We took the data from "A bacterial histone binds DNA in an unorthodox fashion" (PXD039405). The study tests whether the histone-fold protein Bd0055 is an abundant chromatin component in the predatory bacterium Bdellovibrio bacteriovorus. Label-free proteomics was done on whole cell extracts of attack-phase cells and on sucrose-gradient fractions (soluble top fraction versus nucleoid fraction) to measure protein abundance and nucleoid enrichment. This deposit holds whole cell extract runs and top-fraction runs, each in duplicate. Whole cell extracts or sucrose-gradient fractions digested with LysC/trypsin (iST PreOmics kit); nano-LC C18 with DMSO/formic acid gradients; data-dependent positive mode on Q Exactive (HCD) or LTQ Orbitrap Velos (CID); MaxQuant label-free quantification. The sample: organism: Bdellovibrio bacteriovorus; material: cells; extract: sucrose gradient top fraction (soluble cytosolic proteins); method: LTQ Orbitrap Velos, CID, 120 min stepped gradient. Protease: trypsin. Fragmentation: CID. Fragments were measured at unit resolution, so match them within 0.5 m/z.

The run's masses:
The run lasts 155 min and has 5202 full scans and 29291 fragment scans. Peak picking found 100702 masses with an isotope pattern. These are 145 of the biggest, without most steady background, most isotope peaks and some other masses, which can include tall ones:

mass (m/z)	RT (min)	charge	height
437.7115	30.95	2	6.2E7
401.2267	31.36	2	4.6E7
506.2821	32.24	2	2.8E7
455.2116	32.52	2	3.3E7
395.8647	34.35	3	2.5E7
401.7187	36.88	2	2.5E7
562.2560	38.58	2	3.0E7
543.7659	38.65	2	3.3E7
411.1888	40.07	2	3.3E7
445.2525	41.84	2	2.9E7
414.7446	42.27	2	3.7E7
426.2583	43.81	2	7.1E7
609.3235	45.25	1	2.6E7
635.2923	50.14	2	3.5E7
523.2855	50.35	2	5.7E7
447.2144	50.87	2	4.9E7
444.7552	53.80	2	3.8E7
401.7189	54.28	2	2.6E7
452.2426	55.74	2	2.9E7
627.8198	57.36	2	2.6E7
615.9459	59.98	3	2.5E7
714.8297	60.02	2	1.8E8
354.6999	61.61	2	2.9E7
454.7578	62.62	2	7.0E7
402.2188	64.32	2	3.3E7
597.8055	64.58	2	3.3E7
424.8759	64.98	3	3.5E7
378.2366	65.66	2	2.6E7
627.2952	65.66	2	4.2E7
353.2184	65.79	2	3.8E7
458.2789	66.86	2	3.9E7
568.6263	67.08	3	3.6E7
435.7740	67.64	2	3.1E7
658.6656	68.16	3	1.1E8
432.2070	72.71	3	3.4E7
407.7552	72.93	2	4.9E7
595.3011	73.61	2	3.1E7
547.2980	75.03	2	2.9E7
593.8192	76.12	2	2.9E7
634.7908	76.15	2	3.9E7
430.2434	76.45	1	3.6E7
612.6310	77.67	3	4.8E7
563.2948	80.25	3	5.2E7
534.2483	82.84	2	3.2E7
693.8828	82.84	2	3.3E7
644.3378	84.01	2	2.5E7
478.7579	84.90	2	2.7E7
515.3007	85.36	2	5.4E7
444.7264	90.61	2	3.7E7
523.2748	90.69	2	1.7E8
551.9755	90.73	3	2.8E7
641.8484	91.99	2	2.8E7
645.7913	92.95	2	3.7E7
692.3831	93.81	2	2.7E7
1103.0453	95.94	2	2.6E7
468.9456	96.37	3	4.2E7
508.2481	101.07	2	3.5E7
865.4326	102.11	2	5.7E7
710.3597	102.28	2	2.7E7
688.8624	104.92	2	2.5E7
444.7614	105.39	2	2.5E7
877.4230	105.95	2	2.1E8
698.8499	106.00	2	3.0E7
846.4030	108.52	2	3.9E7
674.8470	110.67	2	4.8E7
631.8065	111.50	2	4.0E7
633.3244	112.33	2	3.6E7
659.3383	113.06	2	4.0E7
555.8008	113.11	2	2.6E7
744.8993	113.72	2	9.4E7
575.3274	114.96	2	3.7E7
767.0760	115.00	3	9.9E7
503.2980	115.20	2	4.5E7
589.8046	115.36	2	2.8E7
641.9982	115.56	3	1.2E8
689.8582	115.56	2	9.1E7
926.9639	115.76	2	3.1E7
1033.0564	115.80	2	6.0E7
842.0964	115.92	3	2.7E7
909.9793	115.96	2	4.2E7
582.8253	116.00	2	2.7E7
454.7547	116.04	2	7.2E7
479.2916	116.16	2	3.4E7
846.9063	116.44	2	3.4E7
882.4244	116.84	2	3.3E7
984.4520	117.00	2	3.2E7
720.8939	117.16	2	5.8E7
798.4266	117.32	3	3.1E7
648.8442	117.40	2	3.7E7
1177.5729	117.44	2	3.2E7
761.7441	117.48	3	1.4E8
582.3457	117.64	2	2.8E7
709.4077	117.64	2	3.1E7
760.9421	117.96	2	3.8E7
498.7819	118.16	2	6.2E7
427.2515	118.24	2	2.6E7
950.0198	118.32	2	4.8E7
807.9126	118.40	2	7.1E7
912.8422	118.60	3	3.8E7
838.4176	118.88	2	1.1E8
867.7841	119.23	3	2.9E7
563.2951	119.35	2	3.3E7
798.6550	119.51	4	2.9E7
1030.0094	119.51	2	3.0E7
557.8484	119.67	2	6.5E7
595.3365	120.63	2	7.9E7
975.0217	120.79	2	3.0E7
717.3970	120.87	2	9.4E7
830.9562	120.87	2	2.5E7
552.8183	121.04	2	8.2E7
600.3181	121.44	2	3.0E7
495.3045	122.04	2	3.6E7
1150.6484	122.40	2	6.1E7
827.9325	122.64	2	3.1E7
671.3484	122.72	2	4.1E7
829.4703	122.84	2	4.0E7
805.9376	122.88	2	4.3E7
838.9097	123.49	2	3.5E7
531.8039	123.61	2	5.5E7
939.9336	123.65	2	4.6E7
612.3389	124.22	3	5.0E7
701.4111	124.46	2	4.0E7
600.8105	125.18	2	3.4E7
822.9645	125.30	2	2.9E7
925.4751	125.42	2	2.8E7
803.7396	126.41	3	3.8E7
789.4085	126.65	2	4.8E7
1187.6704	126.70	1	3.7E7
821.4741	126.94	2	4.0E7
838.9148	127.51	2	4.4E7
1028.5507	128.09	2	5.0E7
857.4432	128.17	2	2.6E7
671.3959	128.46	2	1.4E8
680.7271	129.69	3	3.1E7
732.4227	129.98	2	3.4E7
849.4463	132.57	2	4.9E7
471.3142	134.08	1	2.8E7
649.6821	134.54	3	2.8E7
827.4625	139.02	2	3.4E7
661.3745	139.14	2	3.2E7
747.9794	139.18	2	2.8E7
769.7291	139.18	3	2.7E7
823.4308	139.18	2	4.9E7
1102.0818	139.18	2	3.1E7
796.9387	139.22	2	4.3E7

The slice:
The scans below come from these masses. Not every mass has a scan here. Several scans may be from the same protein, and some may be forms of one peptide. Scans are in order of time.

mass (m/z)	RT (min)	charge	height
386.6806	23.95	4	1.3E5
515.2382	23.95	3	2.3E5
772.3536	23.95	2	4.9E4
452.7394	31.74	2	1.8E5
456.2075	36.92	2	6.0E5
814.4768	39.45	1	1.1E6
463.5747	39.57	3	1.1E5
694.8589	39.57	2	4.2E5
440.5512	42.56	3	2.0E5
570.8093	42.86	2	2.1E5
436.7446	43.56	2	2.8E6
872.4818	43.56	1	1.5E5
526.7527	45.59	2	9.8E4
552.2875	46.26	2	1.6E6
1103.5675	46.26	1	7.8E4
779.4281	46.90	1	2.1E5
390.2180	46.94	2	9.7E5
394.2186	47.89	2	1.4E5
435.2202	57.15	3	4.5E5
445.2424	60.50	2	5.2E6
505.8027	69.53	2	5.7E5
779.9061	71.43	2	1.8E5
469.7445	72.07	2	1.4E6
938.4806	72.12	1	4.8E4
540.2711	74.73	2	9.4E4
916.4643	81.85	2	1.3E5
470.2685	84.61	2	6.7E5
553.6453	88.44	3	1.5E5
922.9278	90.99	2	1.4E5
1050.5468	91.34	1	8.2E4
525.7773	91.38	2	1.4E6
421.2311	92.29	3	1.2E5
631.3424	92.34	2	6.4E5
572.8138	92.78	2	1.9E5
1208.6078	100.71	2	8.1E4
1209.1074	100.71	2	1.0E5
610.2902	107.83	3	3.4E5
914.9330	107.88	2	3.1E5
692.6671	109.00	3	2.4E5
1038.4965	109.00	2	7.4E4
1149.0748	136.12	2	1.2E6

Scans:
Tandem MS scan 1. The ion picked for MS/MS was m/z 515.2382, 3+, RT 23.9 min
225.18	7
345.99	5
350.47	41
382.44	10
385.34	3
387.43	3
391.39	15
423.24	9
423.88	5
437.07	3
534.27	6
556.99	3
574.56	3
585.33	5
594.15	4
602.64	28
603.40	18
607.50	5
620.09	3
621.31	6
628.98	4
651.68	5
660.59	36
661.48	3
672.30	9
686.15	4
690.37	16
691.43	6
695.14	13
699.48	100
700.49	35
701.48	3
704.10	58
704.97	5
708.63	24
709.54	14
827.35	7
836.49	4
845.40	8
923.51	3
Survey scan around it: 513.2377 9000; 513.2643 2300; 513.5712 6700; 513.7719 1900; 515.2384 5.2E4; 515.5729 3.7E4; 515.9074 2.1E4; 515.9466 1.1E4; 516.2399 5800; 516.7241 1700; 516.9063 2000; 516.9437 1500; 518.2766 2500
Peak identities: [(225.18, "b2"), (350.47, "y6++"), (385.34, "y3-NH3"), (423.24, "b8++"), (534.27, "b5"), (574.56, "y10++"), (585.33, "y5-NH3"), (602.64, "y11++ or y5"), (621.31, "b6"), (628.98, "b12++"), (660.59, "y12++"), (690.37, "b7-H2O"), (691.43, "b7-H2O 13C"), (695.14, "y13-H2O++"), (699.48, "y6"), (700.49, "y6 13C"), (704.10, "y13++"), (827.35, "b8-H2O"), (836.49, "y7"), (845.40, "b8"), (923.51, "y8")]
Assignment: HSDGHSSHPEANLR
Estimated confidence: 0.99
Runners-up: -
Protein: Uncharacterized protein (Bd3010, Q6MIY4)

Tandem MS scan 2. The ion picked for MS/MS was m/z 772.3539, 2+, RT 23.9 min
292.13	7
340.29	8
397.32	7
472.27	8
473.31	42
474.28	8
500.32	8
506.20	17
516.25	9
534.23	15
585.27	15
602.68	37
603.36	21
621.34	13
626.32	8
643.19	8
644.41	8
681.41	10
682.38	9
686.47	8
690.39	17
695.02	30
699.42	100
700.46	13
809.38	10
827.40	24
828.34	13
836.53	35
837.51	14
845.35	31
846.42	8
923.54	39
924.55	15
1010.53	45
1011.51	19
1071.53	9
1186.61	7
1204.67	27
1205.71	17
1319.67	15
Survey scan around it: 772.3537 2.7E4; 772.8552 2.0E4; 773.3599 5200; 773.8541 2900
Same neutral mass as scan 1, at another charge and at about the same time. Shared peaks include scan 1's b5, b6, b8, y6, y7 and y8.
Peak identities: [(340.29, "b3"), (397.32, "b4"), (473.31, "y4"), (474.28, "y4 13C"), (506.20, "a5 or y9++"), (516.25, "b5-H2O"), (534.23, "b5"), (585.27, "y5-NH3"), (602.68, "y11++"), (621.34, "b6"), (681.41, "y6-H2O"), (690.39, "b7-H2O"), (695.02, "y13-H2O++"), (699.42, "y6"), (700.46, "y6 13C"), (827.40, "b8-H2O"), (828.34, "b8-H2O 13C"), (836.53, "y7"), (837.51, "y7 13C"), (845.35, "b8"), (846.42, "b8 13C"), (923.54, "y8"), (924.55, "y8 13C"), (1010.53, "y9"), (1011.51, "y9 13C"), (1071.53, "b10"), (1186.61, "y11-H2O"), (1204.67, "y11"), (1205.71, "y11 13C"), (1319.67, "y12")]
Assignment: HSDGHSSHPEANLR
Estimated confidence: 0.99
Runners-up: -
Protein: Uncharacterized protein (Bd3010, Q6MIY4)

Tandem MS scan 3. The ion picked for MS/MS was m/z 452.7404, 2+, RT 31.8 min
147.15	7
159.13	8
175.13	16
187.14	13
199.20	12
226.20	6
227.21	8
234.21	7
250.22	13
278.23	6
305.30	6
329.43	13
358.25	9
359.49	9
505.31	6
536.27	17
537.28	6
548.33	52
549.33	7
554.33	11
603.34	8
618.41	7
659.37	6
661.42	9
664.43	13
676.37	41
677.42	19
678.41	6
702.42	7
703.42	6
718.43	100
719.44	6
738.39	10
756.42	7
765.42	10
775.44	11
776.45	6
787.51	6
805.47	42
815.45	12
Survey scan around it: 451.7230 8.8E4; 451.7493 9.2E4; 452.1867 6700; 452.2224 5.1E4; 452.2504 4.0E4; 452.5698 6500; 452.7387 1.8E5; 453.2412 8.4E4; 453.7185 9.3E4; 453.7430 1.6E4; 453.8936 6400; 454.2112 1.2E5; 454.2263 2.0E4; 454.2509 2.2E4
Peak identities: [(147.15, "y1"), (159.13, "a2"), (187.14, "b2"), (226.20, "b3-H2O"), (234.21, "y2"), (305.30, "y3"), (548.33, "y5"), (549.33, "y5 13C"), (661.42, "y6"), (718.43, "y7"), (719.44, "y7 13C"), (787.51, "y8-H2O"), (805.47, "y8")]
Assignment: VSGIQDASK
Estimated confidence: 0.99
Runners-up: -
Protein: Uncharacterized protein (Bd3010, Q6MIY4)

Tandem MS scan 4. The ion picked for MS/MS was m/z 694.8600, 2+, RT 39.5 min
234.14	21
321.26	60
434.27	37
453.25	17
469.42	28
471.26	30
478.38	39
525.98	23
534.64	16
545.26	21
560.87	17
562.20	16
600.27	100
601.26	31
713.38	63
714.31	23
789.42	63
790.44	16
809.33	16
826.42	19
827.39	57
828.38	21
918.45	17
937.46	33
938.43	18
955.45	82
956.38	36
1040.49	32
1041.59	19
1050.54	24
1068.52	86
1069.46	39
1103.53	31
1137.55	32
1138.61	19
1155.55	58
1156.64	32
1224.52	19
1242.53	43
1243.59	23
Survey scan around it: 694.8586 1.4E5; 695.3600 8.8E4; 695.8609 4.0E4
Peak identities: [(234.14, "y2"), (321.26, "y3"), (434.27, "y4"), (453.25, "b4-H2O"), (471.26, "b4"), (478.38, "b8++"), (545.26, "y5-NH3"), (562.20, "y5"), (600.27, "b5"), (601.26, "b5 13C"), (713.38, "b6"), (714.31, "b6 13C"), (789.42, "y7"), (790.44, "y7 13C"), (809.33, "b7-H2O"), (827.39, "b7"), (828.38, "b7 13C"), (918.45, "y8"), (937.46, "b8-H2O"), (955.45, "b8"), (956.38, "b8 13C"), (1050.54, "b9-H2O"), (1068.52, "b9"), (1069.46, "b9 13C"), (1103.53, "y10"), (1137.55, "b10-H2O"), (1138.61, "b10-H2O 13C"), (1155.55, "b10"), (1156.64, "b10 13C"), (1224.52, "b11-H2O"), (1242.53, "b11"), (1243.59, "b11 13C")]
Assignment: ERNAEINQLSSK
Estimated confidence: 0.99
Runners-up: -
Protein: PLD phosphodiesterase domain-containing protein (Bd1257, Q6MNJ6)

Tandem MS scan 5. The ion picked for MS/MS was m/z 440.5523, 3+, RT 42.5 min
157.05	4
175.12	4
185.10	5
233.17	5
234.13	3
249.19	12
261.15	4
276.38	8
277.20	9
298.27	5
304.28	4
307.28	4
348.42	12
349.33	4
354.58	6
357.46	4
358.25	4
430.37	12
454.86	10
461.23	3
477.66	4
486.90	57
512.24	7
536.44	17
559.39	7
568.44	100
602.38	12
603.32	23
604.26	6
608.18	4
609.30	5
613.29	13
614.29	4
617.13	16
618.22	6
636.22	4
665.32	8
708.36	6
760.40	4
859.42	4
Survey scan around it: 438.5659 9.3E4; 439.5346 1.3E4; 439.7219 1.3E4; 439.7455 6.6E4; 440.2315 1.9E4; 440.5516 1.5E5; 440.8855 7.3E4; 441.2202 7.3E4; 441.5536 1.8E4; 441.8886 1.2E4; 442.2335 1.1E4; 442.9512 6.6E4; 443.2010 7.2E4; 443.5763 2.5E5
Peak identities: [(175.12, "y1"), (185.10, "b2"), (304.28, "y2"), (307.28, "y5++"), (358.25, "y3-NH3"), (430.37, "y7++"), (461.23, "b4"), (486.90, "y8++"), (512.24, "y4"), (568.44, "y9++"), (613.29, "y5"), (614.29, "y5 13C"), (617.13, "y10++"), (760.40, "y6"), (859.42, "y7")]
Assignment: SPYIVM(ox)THAER
Estimated confidence: 0.99
Runners-up: -
Protein: Thiamine pyrimidine synthase (nrtA, Q6MLI9)

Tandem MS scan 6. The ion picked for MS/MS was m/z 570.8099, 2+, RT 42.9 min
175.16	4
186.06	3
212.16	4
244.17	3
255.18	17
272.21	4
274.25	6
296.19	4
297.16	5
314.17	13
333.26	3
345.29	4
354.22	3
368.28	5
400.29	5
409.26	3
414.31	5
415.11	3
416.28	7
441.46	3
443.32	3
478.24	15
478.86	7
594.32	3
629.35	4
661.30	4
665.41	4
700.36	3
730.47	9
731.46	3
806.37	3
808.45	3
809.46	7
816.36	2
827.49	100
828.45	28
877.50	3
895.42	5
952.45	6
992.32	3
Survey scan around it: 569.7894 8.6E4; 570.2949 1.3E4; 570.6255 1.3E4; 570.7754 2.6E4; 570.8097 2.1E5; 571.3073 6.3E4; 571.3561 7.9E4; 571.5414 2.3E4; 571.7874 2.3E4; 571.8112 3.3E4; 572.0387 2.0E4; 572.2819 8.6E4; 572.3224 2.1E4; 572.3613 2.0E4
Peak identities: [(175.16, "y1"), (186.06, "b2"), (274.25, "y2"), (296.19, "b3-H2O"), (297.16, "b3-NH3"), (314.17, "b3"), (345.29, "y3"), (414.31, "y8++"), (416.28, "y4"), (478.24, "y9++"), (594.32, "b6-NH3"), (629.35, "y6"), (730.47, "y7"), (731.46, "y7 13C"), (809.46, "y8-H2O"), (827.49, "y8"), (828.45, "y8 13C")]
Assignment: ANQPTVNAAVR
Estimated confidence: 0.99
Runners-up: -
Protein: Uncharacterized protein (Bd3010, Q6MIY4)

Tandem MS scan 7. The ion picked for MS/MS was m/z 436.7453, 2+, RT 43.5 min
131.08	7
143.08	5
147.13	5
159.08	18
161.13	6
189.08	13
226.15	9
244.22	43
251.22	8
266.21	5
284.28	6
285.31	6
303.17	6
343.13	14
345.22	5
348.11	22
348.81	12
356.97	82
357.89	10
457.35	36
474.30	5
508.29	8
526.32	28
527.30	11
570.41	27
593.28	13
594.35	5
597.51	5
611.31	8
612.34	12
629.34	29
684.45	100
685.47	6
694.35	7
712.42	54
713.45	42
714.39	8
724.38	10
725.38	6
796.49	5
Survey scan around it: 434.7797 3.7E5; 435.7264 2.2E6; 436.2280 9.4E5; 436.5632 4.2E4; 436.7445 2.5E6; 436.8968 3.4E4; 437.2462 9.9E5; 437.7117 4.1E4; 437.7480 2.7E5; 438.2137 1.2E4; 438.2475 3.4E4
Peak identities: [(147.13, "y1"), (161.13, "a2"), (189.08, "b2"), (226.15, "y2-H2O"), (244.22, "y2"), (303.17, "b3"), (343.13, "y3 or y6++"), (457.35, "y4"), (570.41, "y5"), (611.31, "b6-H2O"), (612.34, "b6-NH3"), (629.34, "b6"), (684.45, "y6"), (685.47, "y6 13C")]
Assignment: STNINVPK
Estimated confidence: 0.99
Runners-up: -
Protein: PLD phosphodiesterase domain-containing protein (Bd1257, Q6MNJ6)

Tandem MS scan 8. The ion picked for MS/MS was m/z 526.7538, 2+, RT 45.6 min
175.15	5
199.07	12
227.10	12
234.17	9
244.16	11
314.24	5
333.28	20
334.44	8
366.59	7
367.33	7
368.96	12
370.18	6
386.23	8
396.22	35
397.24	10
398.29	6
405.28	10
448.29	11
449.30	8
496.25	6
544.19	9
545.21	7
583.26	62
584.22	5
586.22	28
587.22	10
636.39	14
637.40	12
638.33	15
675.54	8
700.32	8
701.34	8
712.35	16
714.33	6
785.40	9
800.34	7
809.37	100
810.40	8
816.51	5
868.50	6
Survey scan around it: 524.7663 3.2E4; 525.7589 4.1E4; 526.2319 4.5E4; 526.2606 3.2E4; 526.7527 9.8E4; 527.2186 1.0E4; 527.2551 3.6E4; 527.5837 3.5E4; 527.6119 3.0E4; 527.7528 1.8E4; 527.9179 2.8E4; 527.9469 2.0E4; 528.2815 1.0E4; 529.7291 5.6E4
Peak identities: [(175.15, "y1"), (227.10, "b3-NH3"), (244.16, "b3"), (333.28, "y3"), (396.22, "y7-H2O++"), (405.28, "y7++"), (496.25, "y4"), (583.26, "y5"), (584.22, "y5 13C"), (712.35, "y6"), (809.37, "y7"), (810.40, "y7 13C")]
Assignment: SGVPESYASR
Estimated confidence: 0.99
Runners-up: -
Protein: Uncharacterized protein (Bd1909, Q6MLU5)

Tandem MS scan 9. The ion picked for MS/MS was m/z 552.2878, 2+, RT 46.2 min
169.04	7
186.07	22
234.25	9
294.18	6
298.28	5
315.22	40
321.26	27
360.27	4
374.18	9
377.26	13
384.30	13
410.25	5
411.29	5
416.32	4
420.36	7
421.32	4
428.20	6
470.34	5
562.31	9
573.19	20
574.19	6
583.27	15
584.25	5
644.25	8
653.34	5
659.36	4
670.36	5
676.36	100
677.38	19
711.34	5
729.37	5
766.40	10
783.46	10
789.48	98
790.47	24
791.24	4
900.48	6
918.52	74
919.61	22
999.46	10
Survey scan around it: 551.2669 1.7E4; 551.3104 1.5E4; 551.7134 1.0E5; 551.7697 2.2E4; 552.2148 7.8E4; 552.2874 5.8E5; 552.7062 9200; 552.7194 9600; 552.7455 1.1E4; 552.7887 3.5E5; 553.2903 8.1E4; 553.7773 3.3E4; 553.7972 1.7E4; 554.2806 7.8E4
Compared with scan 4, this peptide measures about 285.14 Da lighter. The peaks in common include scan 4's y2, y3, y5, y7 and y8. Shifted by that mass: scan 4's b4 to 186.07 (b2 here), b5 to 315.22 (b3 here), b6 to 428.20 (b4 here), b8 to 670.36 (b6 here), b9 to 783.46 (b7 here).
Peak identities: [(169.04, "b2-NH3"), (186.07, "b2"), (234.25, "y2"), (315.22, "b3"), (321.26, "y3"), (410.25, "b4-H2O"), (416.32, "y4-H2O"), (428.20, "b4"), (562.31, "y5"), (653.34, "b6-NH3"), (659.36, "y6-NH3"), (670.36, "b6"), (676.36, "y6"), (677.38, "y6 13C"), (766.40, "b7-NH3"), (783.46, "b7"), (789.48, "y7"), (790.47, "y7 13C"), (900.48, "y8-H2O"), (918.52, "y8"), (919.61, "y8 13C")]
Assignment: NAEINQLSSK
Estimated confidence: 0.99
Runners-up: -
Protein: PLD phosphodiesterase domain-containing protein (Bd1257, Q6MNJ6)

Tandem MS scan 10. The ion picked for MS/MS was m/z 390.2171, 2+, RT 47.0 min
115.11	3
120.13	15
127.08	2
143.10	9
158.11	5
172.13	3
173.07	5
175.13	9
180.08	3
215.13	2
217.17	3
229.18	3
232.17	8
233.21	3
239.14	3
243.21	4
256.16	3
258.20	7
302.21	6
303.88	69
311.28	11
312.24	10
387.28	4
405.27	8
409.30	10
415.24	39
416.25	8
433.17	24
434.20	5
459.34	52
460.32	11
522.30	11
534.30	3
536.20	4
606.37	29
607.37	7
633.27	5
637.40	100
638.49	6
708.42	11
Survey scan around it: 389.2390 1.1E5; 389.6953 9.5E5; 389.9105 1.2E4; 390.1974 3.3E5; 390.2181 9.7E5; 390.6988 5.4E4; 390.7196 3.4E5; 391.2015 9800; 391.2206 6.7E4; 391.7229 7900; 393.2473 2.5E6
Peak identities: [(115.11, "a2"), (143.10, "b2"), (229.18, "y2-NH3"), (258.20, "b3"), (409.30, "y3"), (522.30, "y4"), (534.30, "b5"), (633.27, "b6"), (637.40, "y5"), (638.49, "y5 13C"), (708.42, "y6")]
Assignment: AADLYVK
Estimated confidence: 0.99
Runners-up: -
Protein: Thiamine pyrimidine synthase (nrtA, Q6MLI9)

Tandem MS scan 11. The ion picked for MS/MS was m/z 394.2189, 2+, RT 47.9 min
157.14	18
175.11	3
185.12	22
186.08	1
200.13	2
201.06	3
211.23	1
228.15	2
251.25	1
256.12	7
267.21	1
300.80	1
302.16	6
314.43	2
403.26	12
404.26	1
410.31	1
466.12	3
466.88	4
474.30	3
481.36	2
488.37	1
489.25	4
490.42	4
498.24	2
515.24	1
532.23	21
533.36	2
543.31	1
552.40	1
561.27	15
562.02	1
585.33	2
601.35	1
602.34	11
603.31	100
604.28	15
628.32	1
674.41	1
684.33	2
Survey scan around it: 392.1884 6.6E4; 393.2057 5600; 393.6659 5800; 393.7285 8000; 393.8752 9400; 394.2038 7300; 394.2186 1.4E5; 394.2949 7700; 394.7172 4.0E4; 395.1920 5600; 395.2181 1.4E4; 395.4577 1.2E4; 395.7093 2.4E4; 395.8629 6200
Peak identities: [(157.14, "a2 or y1-H2O"), (175.11, "y1"), (185.12, "b2"), (256.12, "b3"), (302.16, "y5++"), (403.26, "y3"), (404.26, "y3 13C"), (532.23, "y4"), (533.36, "y4 13C"), (603.31, "y5"), (604.28, "y5 13C")]
Assignment: ALAEIDR
Estimated confidence: 0.98
Runners-up: -
Protein: Uncharacterized protein (Bd1909, Q6MLU5)

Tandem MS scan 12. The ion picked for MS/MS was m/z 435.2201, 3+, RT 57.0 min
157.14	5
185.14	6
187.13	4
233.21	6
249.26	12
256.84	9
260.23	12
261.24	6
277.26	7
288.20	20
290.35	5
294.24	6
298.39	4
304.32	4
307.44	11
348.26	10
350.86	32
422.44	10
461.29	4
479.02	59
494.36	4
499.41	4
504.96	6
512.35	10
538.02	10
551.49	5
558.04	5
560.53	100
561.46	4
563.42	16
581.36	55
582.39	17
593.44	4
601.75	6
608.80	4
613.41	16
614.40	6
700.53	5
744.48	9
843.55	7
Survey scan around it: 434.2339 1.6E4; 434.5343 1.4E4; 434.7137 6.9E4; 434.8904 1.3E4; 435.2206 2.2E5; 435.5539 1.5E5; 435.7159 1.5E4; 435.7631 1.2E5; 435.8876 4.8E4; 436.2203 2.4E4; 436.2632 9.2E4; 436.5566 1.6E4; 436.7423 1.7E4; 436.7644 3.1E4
Against scan 5, this peptide measures about 16.00 Da lighter. Recurring here: that scan's b2, b4, y2, y4, y5 and y5++. Moved by the same mass, divided by the ion's charge: scan 5's y6 to 744.48, y7 to 843.55, y7++ to 422.44, y8++ to 479.02, y9++ to 560.53.
Peak identities: [(185.14, "b2"), (249.26, "y6+++"), (256.84, "y4++"), (298.39, "y5-H2O++"), (304.32, "y2"), (307.44, "y5++"), (348.26, "b3"), (422.44, "y7++"), (461.29, "b4"), (479.02, "y8++"), (494.36, "y4-H2O"), (512.35, "y4"), (551.49, "y9-H2O++"), (560.53, "y9++"), (613.41, "y5"), (614.40, "y5 13C"), (744.48, "y6"), (843.55, "y7")]
Assignment: SPYIVMTHAER
Estimated confidence: 0.99
Runners-up: -
Protein: Thiamine pyrimidine synthase (nrtA, Q6MLI9)

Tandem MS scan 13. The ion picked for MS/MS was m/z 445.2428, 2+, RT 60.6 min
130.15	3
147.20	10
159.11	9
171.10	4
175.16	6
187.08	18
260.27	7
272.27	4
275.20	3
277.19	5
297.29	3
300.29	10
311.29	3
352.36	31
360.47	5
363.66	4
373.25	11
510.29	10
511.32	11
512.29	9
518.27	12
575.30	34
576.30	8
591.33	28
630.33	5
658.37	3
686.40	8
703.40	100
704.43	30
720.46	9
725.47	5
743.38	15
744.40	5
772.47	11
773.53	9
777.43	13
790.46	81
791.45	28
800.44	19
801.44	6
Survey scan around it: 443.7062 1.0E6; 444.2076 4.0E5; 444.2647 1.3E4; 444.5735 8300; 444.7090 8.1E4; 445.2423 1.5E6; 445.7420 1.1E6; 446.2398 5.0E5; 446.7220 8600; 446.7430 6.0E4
Peak identities: [(130.15, "y1-NH3"), (147.20, "y1"), (187.08, "b2"), (260.27, "y2"), (297.29, "b3-H2O"), (352.36, "y5++"), (575.30, "y4"), (576.30, "y4 13C"), (630.33, "b5"), (686.40, "y5-NH3"), (703.40, "y5"), (704.43, "y5 13C"), (725.47, "b6-H2O"), (743.38, "b6"), (744.40, "b6 13C"), (772.47, "y6-H2O"), (790.46, "y6"), (791.45, "y6 13C")]
Assignment: VSQEWIK
Estimated confidence: 0.80
Runners-up: -
Protein: PLD phosphodiesterase domain-containing protein (Bd1257, Q6MNJ6), if the peptide is right

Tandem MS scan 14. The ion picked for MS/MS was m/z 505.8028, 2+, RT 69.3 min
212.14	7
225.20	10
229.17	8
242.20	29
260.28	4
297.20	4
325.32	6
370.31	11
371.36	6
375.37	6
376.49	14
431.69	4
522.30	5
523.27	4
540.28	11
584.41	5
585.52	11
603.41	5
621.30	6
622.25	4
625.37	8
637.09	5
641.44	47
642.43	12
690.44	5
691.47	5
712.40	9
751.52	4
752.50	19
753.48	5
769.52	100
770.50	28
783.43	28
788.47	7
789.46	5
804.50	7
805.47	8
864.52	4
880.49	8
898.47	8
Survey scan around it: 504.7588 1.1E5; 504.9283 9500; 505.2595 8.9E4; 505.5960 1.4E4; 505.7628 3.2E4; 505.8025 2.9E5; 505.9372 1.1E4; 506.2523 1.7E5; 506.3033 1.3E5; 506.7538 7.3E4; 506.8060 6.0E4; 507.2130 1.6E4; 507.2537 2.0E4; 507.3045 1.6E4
Peak identities: [(225.20, "b2-NH3"), (242.20, "b2"), (260.28, "y2"), (370.31, "b3"), (522.30, "b5-H2O"), (540.28, "b5"), (584.41, "y5"), (641.44, "y6"), (642.43, "y6 13C"), (752.50, "y7-NH3"), (753.48, "y7-NH3 13C"), (769.52, "y7"), (770.50, "y7 13C"), (864.52, "b8"), (880.49, "y8-NH3")]
Assignment: LQQGLPNIK
Estimated confidence: 0.99
Runners-up: -
Protein: PLD phosphodiesterase domain-containing protein (Bd1257, Q6MNJ6)

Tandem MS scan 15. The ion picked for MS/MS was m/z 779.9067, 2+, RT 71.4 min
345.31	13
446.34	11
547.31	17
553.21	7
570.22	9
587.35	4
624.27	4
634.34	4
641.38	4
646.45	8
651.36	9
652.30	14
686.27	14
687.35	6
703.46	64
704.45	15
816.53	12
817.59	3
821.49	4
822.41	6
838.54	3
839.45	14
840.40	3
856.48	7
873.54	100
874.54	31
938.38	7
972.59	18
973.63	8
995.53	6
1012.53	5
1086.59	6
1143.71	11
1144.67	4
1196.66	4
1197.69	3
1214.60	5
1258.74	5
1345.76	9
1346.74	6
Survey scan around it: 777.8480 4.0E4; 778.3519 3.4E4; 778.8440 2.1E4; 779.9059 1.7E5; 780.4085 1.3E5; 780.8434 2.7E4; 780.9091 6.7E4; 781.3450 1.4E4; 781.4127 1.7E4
Peak identities: [(345.31, "y3"), (446.34, "y4"), (547.31, "y5"), (570.22, "b6-NH3"), (587.35, "b6"), (646.45, "y6"), (686.27, "b7"), (687.35, "b7 13C"), (703.46, "y7"), (704.45, "y7 13C"), (816.53, "y8"), (817.59, "y8 13C"), (838.54, "b9-H2O"), (839.45, "b9-NH3"), (840.40, "b9-NH3 13C"), (856.48, "b9"), (873.54, "y9"), (874.54, "y9 13C"), (972.59, "y10"), (973.63, "y10 13C"), (995.53, "b11-NH3"), (1012.53, "b11"), (1086.59, "y11"), (1143.71, "y12"), (1144.67, "y12 13C"), (1196.66, "b13-H2O"), (1214.60, "b13"), (1258.74, "y13"), (1345.76, "y14"), (1346.74, "y14 13C")]
Assignment: VNSDGNVGIGVTTPTK
Estimated confidence: 0.99
Runners-up: -
Protein: Cell wall surface anchor family protein (Bd0704, Q6MPY4)

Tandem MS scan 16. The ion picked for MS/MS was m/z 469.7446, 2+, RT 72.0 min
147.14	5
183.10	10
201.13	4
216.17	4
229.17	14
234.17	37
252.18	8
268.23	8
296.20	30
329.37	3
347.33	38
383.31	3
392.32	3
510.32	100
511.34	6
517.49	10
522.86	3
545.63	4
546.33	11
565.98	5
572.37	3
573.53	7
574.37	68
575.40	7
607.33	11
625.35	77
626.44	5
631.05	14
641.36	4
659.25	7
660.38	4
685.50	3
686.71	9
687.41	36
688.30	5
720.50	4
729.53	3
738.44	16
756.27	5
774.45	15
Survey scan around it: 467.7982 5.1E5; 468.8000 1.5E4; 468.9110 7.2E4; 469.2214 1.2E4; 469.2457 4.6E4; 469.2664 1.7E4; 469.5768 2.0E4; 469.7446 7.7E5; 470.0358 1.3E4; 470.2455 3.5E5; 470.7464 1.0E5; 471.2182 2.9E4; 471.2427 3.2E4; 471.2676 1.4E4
Peak identities: [(147.14, "y1"), (183.10, "b2-H2O"), (201.13, "b2"), (216.17, "y2-H2O"), (234.17, "y2"), (296.20, "b3-H2O"), (347.33, "y3"), (510.32, "y4"), (511.34, "y4 13C"), (574.37, "b5-H2O"), (575.40, "b5-H2O 13C"), (607.33, "y5-H2O"), (625.35, "y5"), (626.44, "y5 13C"), (687.41, "b6-H2O"), (688.30, "b6-H2O 13C"), (720.50, "y6-H2O"), (738.44, "y6"), (774.45, "b7-H2O")]
Assignment: EALDYISK
Estimated confidence: 0.99
Runners-up: -
Protein: PLD phosphodiesterase domain-containing protein (Bd1257, Q6MNJ6)

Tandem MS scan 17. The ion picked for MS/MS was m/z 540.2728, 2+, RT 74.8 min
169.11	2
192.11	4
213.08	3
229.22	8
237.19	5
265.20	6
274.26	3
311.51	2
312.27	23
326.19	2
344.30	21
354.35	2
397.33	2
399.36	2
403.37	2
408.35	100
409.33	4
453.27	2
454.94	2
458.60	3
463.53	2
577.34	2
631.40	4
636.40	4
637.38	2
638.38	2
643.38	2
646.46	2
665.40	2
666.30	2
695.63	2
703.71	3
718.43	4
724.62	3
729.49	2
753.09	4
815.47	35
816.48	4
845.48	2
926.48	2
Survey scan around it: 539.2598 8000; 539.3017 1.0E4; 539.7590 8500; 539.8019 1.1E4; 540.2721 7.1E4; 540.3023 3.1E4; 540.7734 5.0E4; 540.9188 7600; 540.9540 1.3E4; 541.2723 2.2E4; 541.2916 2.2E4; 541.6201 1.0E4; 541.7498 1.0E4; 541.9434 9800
Peak identities: [(237.19, "a2"), (265.20, "b2"), (274.26, "y2"), (344.30, "b3-H2O"), (408.35, "y7++"), (631.40, "y5"), (718.43, "y6"), (815.47, "y7"), (816.48, "y7 13C")]
Assignment: YTPSLDEVR
Estimated confidence: 0.99
Runners-up: -
Protein: Cell wall surface anchor family protein (Bd0704, Q6MPY4)

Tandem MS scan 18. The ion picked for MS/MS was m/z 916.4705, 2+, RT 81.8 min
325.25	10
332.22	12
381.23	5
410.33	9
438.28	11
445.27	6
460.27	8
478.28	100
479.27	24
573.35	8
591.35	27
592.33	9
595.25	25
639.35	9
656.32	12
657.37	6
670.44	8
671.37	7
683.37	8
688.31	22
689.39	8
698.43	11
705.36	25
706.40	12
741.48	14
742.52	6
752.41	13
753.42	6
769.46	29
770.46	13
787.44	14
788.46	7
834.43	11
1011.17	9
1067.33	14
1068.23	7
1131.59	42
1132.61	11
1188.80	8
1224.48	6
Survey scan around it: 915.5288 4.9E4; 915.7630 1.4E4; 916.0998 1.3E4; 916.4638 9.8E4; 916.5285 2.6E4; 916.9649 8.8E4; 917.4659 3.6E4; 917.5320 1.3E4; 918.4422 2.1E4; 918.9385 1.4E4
Peak identities: [(381.23, "b4-H2O"), (438.28, "b5-H2O"), (683.37, "b8-H2O"), (688.31, "y6-H2O"), (834.43, "y7"), (1131.59, "y10"), (1132.61, "y10 13C")]
Assignment: VLEGGSGTPTVQM(ox)LANNK
Estimated confidence: 0.60
Runners-up: -
Protein: Thiamine pyrimidine synthase (nrtA, Q6MLI9), if the peptide is right

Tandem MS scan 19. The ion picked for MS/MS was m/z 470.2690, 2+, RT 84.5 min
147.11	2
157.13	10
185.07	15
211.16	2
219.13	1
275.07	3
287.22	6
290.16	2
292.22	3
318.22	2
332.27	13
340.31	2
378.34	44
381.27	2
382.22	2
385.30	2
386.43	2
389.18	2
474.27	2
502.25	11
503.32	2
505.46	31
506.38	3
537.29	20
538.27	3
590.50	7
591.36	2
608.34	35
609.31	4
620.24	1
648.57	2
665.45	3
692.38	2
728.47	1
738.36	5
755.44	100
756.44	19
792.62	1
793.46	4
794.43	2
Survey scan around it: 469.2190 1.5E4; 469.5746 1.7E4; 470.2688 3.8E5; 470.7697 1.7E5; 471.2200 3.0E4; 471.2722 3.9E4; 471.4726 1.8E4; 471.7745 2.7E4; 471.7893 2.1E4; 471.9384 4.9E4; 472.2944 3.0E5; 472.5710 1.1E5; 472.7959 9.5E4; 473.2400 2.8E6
Peak identities: [(157.13, "a2"), (185.07, "b2"), (275.07, "y2"), (332.27, "b3"), (378.34, "y6++"), (385.30, "b4-H2O"), (474.27, "a5"), (502.25, "b5"), (503.32, "b5 13C"), (537.29, "y4"), (538.27, "y4 13C"), (608.34, "y5"), (609.31, "y5 13C"), (665.45, "b6"), (738.36, "y6-NH3"), (755.44, "y6"), (756.44, "y6 13C"), (793.46, "b7"), (794.43, "b7 13C")]
Assignment: ALFAVYQK
Estimated confidence: 0.99
Runners-up: -
Protein: Thiamine pyrimidine synthase (nrtA, Q6MLI9)

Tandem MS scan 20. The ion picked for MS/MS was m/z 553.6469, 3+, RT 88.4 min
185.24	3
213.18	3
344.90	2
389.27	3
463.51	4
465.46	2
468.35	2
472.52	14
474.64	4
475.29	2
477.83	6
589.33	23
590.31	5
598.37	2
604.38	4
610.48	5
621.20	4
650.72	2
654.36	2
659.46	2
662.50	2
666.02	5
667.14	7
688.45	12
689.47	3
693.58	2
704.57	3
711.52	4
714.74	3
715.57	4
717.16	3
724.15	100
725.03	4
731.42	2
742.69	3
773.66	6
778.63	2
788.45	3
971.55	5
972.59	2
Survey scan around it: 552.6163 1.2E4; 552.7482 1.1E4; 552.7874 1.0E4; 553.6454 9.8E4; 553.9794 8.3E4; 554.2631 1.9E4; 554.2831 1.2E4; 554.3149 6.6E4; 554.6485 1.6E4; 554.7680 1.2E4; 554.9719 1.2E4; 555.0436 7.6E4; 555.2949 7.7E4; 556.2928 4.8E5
Peak identities: [(185.24, "a2"), (213.18, "b2"), (344.90, "y6++"), (389.27, "y3"), (589.33, "y5"), (590.31, "y5 13C"), (610.48, "y10++"), (667.14, "y11++"), (688.45, "y6"), (689.47, "y6 13C"), (711.52, "b6"), (724.15, "y12++"), (773.66, "y13++"), (971.55, "b8"), (972.59, "b8 13C")]
Assignment: LVNLRDPYVSINQK
Estimated confidence: 0.99
Runners-up: -
Protein: PLD phosphodiesterase domain-containing protein (Bd1257, Q6MNJ6)

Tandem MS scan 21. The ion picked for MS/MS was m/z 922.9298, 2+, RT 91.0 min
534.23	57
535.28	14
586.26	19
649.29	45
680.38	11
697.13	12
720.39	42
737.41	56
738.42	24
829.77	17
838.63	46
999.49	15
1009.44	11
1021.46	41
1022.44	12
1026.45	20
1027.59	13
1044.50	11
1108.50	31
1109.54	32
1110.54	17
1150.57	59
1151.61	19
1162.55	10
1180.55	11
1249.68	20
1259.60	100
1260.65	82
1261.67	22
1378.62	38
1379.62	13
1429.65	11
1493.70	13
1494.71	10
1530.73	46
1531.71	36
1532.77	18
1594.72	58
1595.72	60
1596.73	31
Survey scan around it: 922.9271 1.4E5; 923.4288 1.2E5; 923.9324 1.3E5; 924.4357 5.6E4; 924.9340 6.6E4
Peak identities: [(586.26, "b5"), (680.38, "y5"), (737.41, "y6"), (738.42, "y6 13C"), (999.49, "y8"), (1108.50, "b9"), (1162.55, "y9"), (1259.60, "y10"), (1260.65, "y10 13C"), (1493.70, "y12"), (1494.71, "y12 13C"), (1594.72, "y13"), (1595.72, "y13 13C")]
Assignment: HITSM(ox)PYFDGYQLEK
Estimated confidence: 0.99
Runners-up: -
Protein: PLD phosphodiesterase domain-containing protein (Bd1257, Q6MNJ6)

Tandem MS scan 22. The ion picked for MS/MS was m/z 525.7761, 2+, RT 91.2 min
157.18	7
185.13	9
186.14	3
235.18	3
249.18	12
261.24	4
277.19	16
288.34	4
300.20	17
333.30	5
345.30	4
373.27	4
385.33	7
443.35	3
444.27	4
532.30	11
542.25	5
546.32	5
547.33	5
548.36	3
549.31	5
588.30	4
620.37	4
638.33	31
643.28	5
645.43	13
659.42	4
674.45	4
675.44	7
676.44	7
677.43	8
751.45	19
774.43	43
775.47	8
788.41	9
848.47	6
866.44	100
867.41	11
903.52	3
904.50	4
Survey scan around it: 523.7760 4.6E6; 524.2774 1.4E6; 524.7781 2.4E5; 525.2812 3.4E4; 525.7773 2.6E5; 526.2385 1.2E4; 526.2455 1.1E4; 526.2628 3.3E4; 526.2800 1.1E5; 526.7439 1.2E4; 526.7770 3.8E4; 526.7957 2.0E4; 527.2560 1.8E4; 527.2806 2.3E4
Peak identities: [(157.18, "a2"), (185.13, "b2"), (261.24, "y2"), (300.20, "b3"), (385.33, "a4"), (542.25, "b5"), (620.37, "y5-H2O"), (638.33, "y5"), (643.28, "b6"), (751.45, "y6"), (848.47, "y7-H2O"), (866.44, "y7"), (867.41, "y7 13C"), (904.50, "b8")]
Assignment: AIDLETFNK
Estimated confidence: 0.99
Runners-up: -
Protein: Thiamine pyrimidine synthase (nrtA, Q6MLI9)

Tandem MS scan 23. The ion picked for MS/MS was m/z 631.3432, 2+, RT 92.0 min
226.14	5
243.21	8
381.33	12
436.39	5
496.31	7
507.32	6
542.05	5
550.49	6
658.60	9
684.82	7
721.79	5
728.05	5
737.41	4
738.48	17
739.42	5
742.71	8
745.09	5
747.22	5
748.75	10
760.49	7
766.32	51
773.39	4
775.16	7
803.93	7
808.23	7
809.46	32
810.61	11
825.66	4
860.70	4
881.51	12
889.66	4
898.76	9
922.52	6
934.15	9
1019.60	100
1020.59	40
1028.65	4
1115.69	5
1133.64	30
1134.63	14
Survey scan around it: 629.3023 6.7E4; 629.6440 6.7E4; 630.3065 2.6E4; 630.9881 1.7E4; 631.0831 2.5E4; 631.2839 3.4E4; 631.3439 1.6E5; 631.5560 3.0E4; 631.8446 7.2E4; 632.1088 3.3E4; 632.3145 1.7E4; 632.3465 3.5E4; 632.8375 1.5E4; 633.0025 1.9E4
Peak identities: [(226.14, "b2-NH3"), (243.21, "b2"), (381.33, "y3"), (436.39, "b4-NH3"), (496.31, "y4"), (507.32, "b5-NH3"), (738.48, "y6"), (739.42, "y6 13C"), (766.32, "b7"), (809.46, "y7"), (810.61, "y7 13C"), (881.51, "b8"), (922.52, "y8"), (1019.60, "y9"), (1020.59, "y9 13C"), (1028.65, "b9"), (1133.64, "y10"), (1134.63, "y10 13C")]
Assignment: KNPLAELDFSK
Estimated confidence: 0.99
Runners-up: -
Protein: PLD phosphodiesterase domain-containing protein (Bd1257, Q6MNJ6)

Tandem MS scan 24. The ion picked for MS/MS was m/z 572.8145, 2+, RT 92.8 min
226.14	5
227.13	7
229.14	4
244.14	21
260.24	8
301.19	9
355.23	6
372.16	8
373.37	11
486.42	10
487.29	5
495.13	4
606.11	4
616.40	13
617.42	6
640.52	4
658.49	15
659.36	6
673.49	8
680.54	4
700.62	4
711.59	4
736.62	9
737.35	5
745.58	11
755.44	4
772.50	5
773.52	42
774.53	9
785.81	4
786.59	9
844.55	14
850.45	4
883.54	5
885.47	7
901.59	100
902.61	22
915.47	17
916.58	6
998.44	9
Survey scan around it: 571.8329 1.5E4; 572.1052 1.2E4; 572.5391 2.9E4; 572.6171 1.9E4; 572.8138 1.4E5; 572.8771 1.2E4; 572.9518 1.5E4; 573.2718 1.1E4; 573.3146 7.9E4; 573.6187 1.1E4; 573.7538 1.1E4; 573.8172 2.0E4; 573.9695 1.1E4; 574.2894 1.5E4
Peak identities: [(226.14, "b2-H2O"), (227.13, "b2-NH3"), (244.14, "b2"), (260.24, "y2"), (301.19, "b3"), (372.16, "b4"), (373.37, "y3"), (486.42, "y4"), (640.52, "y6-H2O"), (658.49, "y6"), (772.50, "b8"), (773.52, "y7"), (774.53, "y7 13C"), (844.55, "y8"), (883.54, "y9-H2O"), (885.47, "b9"), (901.59, "y9"), (902.61, "y9 13C"), (998.44, "b10")]
Assignment: DQGADTALLIK
Estimated confidence: 0.99
Runners-up: -
Protein: Cell wall surface anchor family protein (Bd0704, Q6MPY4)

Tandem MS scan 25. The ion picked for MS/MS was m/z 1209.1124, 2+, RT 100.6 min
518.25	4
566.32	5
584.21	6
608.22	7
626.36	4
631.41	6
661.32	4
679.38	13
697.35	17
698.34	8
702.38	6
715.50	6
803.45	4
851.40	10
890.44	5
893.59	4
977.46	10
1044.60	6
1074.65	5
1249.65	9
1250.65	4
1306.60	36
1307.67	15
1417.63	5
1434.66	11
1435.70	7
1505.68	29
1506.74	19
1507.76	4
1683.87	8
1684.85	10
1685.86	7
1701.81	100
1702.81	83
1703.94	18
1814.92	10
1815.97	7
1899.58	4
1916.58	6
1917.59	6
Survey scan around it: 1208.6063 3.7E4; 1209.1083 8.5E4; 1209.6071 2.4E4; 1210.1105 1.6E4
Peak identities: [(518.25, "y4"), (584.21, "b7-H2O"), (631.41, "y5"), (697.35, "b8-H2O"), (702.38, "y6"), (715.50, "b8"), (803.45, "y7"), (851.40, "y17++"), (890.44, "y8"), (893.59, "b10-H2O"), (977.46, "y9"), (1044.60, "y21++"), (1249.65, "y12"), (1250.65, "y12 13C"), (1306.60, "y13"), (1417.63, "y14-NH3"), (1434.66, "y14"), (1435.70, "y14 13C"), (1505.68, "y15"), (1506.74, "y15 13C"), (1683.87, "y17-H2O"), (1684.85, "y17-NH3"), (1685.86, "y17-NH3 13C"), (1701.81, "y17"), (1702.81, "y17 13C"), (1814.92, "y18"), (1815.97, "y18 13C")]
Assignment: ASGLTATLPVAQGGTNSSTALNDNR with an M+1 precursor
Estimated confidence: 0.99
Runners-up: -
Protein: Cell wall surface anchor family protein (Bd0704, Q6MPY4)

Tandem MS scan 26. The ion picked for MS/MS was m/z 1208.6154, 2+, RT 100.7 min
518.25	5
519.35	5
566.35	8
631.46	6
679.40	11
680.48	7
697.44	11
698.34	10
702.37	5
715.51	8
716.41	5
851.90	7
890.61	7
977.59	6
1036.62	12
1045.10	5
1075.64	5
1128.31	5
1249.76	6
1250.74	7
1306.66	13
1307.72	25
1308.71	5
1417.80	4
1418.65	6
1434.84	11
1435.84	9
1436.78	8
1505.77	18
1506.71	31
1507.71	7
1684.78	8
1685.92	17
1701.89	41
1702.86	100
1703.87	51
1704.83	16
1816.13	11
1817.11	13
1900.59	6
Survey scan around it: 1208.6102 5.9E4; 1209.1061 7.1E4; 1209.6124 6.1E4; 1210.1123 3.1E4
Peak identities: [(518.25, "y4"), (631.46, "y5"), (697.44, "b8-H2O"), (702.37, "y6"), (715.51, "b8"), (890.61, "y8"), (977.59, "y9"), (1249.76, "y12"), (1306.66, "y13"), (1307.72, "b15-H2O"), (1417.80, "y14-NH3"), (1434.84, "y14"), (1435.84, "y14 13C"), (1505.77, "y15"), (1684.78, "y17-NH3"), (1701.89, "y17")]
Assignment: ASGLTATLPVAQGGTNSSTALNDNR
Estimated confidence: 0.90
Runners-up: -
Protein: Cell wall surface anchor family protein (Bd0704, Q6MPY4)

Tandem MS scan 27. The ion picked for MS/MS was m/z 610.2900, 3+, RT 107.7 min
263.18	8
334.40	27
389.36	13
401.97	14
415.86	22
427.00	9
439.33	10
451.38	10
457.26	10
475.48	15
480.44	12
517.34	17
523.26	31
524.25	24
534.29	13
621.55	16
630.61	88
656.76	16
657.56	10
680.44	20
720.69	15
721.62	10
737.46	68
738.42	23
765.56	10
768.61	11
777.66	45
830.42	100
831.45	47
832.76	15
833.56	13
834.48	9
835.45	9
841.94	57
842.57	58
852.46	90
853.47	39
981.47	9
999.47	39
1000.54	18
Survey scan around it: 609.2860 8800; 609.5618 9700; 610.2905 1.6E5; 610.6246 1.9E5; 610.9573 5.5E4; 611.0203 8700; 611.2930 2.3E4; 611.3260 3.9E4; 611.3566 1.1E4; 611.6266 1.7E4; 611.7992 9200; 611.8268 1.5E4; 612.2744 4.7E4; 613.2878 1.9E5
Against scan 21, the neutral mass is about 16.00 Da lighter. Shared peaks include scan 21's y5, y6 and y8.
Peak identities: [(334.40, "b6++"), (389.36, "y3"), (415.86, "b7++"), (427.00, "y7++"), (439.33, "b4"), (480.44, "b8-H2O++"), (517.34, "y4"), (630.61, "y10++"), (656.76, "b11++"), (680.44, "y5"), (737.46, "y6"), (738.42, "y6 13C"), (768.61, "b13-H2O++"), (777.66, "b13++"), (830.42, "b7"), (831.45, "b7 13C"), (841.94, "b14++"), (852.46, "y7"), (853.47, "y7 13C"), (981.47, "y8-H2O"), (999.47, "y8"), (1000.54, "y8 13C")]
Assignment: HITSMPYFDGYQLEK
Estimated confidence: 0.99
Runners-up: -
Protein: PLD phosphodiesterase domain-containing protein (Bd1257, Q6MNJ6)

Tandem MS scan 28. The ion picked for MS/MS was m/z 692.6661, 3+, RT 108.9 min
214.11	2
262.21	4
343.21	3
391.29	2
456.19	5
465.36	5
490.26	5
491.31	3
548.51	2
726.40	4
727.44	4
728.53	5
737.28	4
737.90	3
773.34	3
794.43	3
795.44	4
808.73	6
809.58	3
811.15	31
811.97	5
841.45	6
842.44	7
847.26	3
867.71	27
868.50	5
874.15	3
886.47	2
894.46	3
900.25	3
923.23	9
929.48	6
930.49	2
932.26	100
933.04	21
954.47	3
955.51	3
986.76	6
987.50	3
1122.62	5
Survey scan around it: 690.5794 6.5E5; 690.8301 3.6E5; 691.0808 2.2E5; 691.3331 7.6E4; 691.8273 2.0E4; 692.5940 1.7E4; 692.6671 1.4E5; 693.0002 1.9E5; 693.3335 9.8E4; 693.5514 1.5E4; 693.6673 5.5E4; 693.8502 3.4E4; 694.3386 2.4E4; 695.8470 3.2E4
Peak identities: [(214.11, "b2"), (343.21, "b3"), (465.36, "y8++"), (737.28, "y12++"), (811.15, "y13++"), (867.71, "y14++"), (923.23, "y15-H2O++"), (929.48, "y8"), (930.49, "y8 13C"), (932.26, "y15++")]
Assignment: NVEIFEWTQPNSIM(ox)HSK
Estimated confidence: 0.90
Runners-up: -
Protein: PLD phosphodiesterase domain-containing protein (Bd1257, Q6MNJ6)

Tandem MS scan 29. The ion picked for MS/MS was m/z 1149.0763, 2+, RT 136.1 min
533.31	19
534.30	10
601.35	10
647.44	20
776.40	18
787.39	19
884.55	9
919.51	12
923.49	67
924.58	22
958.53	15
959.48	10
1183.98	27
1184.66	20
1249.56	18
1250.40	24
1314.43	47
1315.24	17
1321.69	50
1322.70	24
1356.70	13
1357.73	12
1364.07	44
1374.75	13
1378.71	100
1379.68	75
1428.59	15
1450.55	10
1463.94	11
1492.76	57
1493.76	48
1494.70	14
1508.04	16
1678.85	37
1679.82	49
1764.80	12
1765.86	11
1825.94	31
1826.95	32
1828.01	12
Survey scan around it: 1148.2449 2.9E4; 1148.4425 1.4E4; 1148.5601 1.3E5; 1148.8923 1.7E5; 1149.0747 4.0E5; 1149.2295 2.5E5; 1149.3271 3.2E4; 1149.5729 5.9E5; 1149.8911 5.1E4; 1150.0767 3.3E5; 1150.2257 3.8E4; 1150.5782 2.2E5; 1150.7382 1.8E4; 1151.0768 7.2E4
Peak identities: -
Assignment: unassigned

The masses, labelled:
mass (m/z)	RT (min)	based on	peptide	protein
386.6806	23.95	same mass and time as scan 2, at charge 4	HSDGHSSHPEANLR	Uncharacterized protein (Q6MIY4)
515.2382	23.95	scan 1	HSDGHSSHPEANLR	Uncharacterized protein (Q6MIY4)
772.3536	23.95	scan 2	HSDGHSSHPEANLR	Uncharacterized protein (Q6MIY4)
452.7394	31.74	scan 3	VSGIQDASK	Uncharacterized protein (Q6MIY4)
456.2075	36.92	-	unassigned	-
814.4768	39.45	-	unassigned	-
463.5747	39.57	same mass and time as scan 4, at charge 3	ERNAEINQLSSK	PLD phosphodiesterase domain-containing protein (Q6MNJ6)
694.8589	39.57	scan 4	ERNAEINQLSSK	PLD phosphodiesterase domain-containing protein (Q6MNJ6)
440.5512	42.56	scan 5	SPYIVM(ox)THAER	nrtA
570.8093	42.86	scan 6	ANQPTVNAAVR	Uncharacterized protein (Q6MIY4)
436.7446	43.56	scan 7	STNINVPK	PLD phosphodiesterase domain-containing protein (Q6MNJ6)
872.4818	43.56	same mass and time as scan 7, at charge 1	STNINVPK	PLD phosphodiesterase domain-containing protein (Q6MNJ6)
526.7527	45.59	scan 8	SGVPESYASR	Uncharacterized protein (Q6MLU5)
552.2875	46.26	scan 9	NAEINQLSSK	PLD phosphodiesterase domain-containing protein (Q6MNJ6)
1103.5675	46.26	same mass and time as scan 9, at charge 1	NAEINQLSSK	PLD phosphodiesterase domain-containing protein (Q6MNJ6)
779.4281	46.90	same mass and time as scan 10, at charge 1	AADLYVK	nrtA
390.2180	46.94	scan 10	AADLYVK	nrtA
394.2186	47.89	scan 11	ALAEIDR	Uncharacterized protein (Q6MLU5)
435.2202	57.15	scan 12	SPYIVMTHAER	nrtA
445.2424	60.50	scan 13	VSQEWIK (uncertain)	PLD phosphodiesterase domain-containing protein (Q6MNJ6), if the peptide is right
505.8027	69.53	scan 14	LQQGLPNIK	PLD phosphodiesterase domain-containing protein (Q6MNJ6)
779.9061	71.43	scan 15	VNSDGNVGIGVTTPTK	Cell wall surface anchor family protein (Q6MPY4)
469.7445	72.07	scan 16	EALDYISK	PLD phosphodiesterase domain-containing protein (Q6MNJ6)
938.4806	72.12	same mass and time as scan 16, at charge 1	EALDYISK	PLD phosphodiesterase domain-containing protein (Q6MNJ6)
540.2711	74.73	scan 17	YTPSLDEVR	Cell wall surface anchor family protein (Q6MPY4)
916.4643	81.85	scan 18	VLEGGSGTPTVQM(ox)LANNK (uncertain)	nrtA, if the peptide is right
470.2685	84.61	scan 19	ALFAVYQK	nrtA
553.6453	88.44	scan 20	LVNLRDPYVSINQK	PLD phosphodiesterase domain-containing protein (Q6MNJ6)
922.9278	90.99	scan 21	HITSM(ox)PYFDGYQLEK	PLD phosphodiesterase domain-containing protein (Q6MNJ6)
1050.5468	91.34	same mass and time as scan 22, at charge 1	AIDLETFNK	nrtA
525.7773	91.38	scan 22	AIDLETFNK	nrtA
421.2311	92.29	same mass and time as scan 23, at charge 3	KNPLAELDFSK	PLD phosphodiesterase domain-containing protein (Q6MNJ6)
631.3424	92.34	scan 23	KNPLAELDFSK	PLD phosphodiesterase domain-containing protein (Q6MNJ6)
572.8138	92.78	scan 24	DQGADTALLIK	Cell wall surface anchor family protein (Q6MPY4)
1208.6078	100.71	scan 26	ASGLTATLPVAQGGTNSSTALNDNR	Cell wall surface anchor family protein (Q6MPY4)
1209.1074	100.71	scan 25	ASGLTATLPVAQGGTNSSTALNDNR with an M+1 precursor	Cell wall surface anchor family protein (Q6MPY4)
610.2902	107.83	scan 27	HITSMPYFDGYQLEK	PLD phosphodiesterase domain-containing protein (Q6MNJ6)
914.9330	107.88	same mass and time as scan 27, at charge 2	HITSMPYFDGYQLEK	PLD phosphodiesterase domain-containing protein (Q6MNJ6)
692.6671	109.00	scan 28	NVEIFEWTQPNSIM(ox)HSK	PLD phosphodiesterase domain-containing protein (Q6MNJ6)
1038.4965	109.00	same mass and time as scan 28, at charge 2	NVEIFEWTQPNSIM(ox)HSK	PLD phosphodiesterase domain-containing protein (Q6MNJ6)
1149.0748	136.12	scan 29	unassigned	-

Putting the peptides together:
- Scans 1, 2, 3 and 6: 3 peptides of Uncharacterized protein (Bd3010, Q6MIY4). These scans cover residues 268-278, 387-395 and 445-458 of its 486 residues.
- Scans 4, 7, 9, 14, 16, 20, 21, 23, 27 and 28: 9 peptides of PLD phosphodiesterase domain-containing protein (Bd1257, Q6MNJ6). These scans cover residues 89-100, 305-318, 335-345, 402-410, 525-532, 554-568, 639-655 and 698-705 of its 730 residues. Scan 13 may belong here too.
- Scans 5, 10, 12, 19 and 22: 4 peptides of Thiamine pyrimidine synthase (nrtA, Q6MLI9). These scans cover residues 99-117, 253-261 and 304-310 of its 310 residues. Scan 18 may belong here too.
- Scans 8 and 11: 2 peptides of Uncharacterized protein (Bd1909, Q6MLU5). These scans cover residues 43-52 and 82-88 of its 102 residues.
- Scans 15, 17, 24, 25 and 26: 4 peptides of Cell wall surface anchor family protein (Bd0704, Q6MPY4). These scans cover residues 171-179, 400-424, 916-931 and 938-948 of its 1365 residues.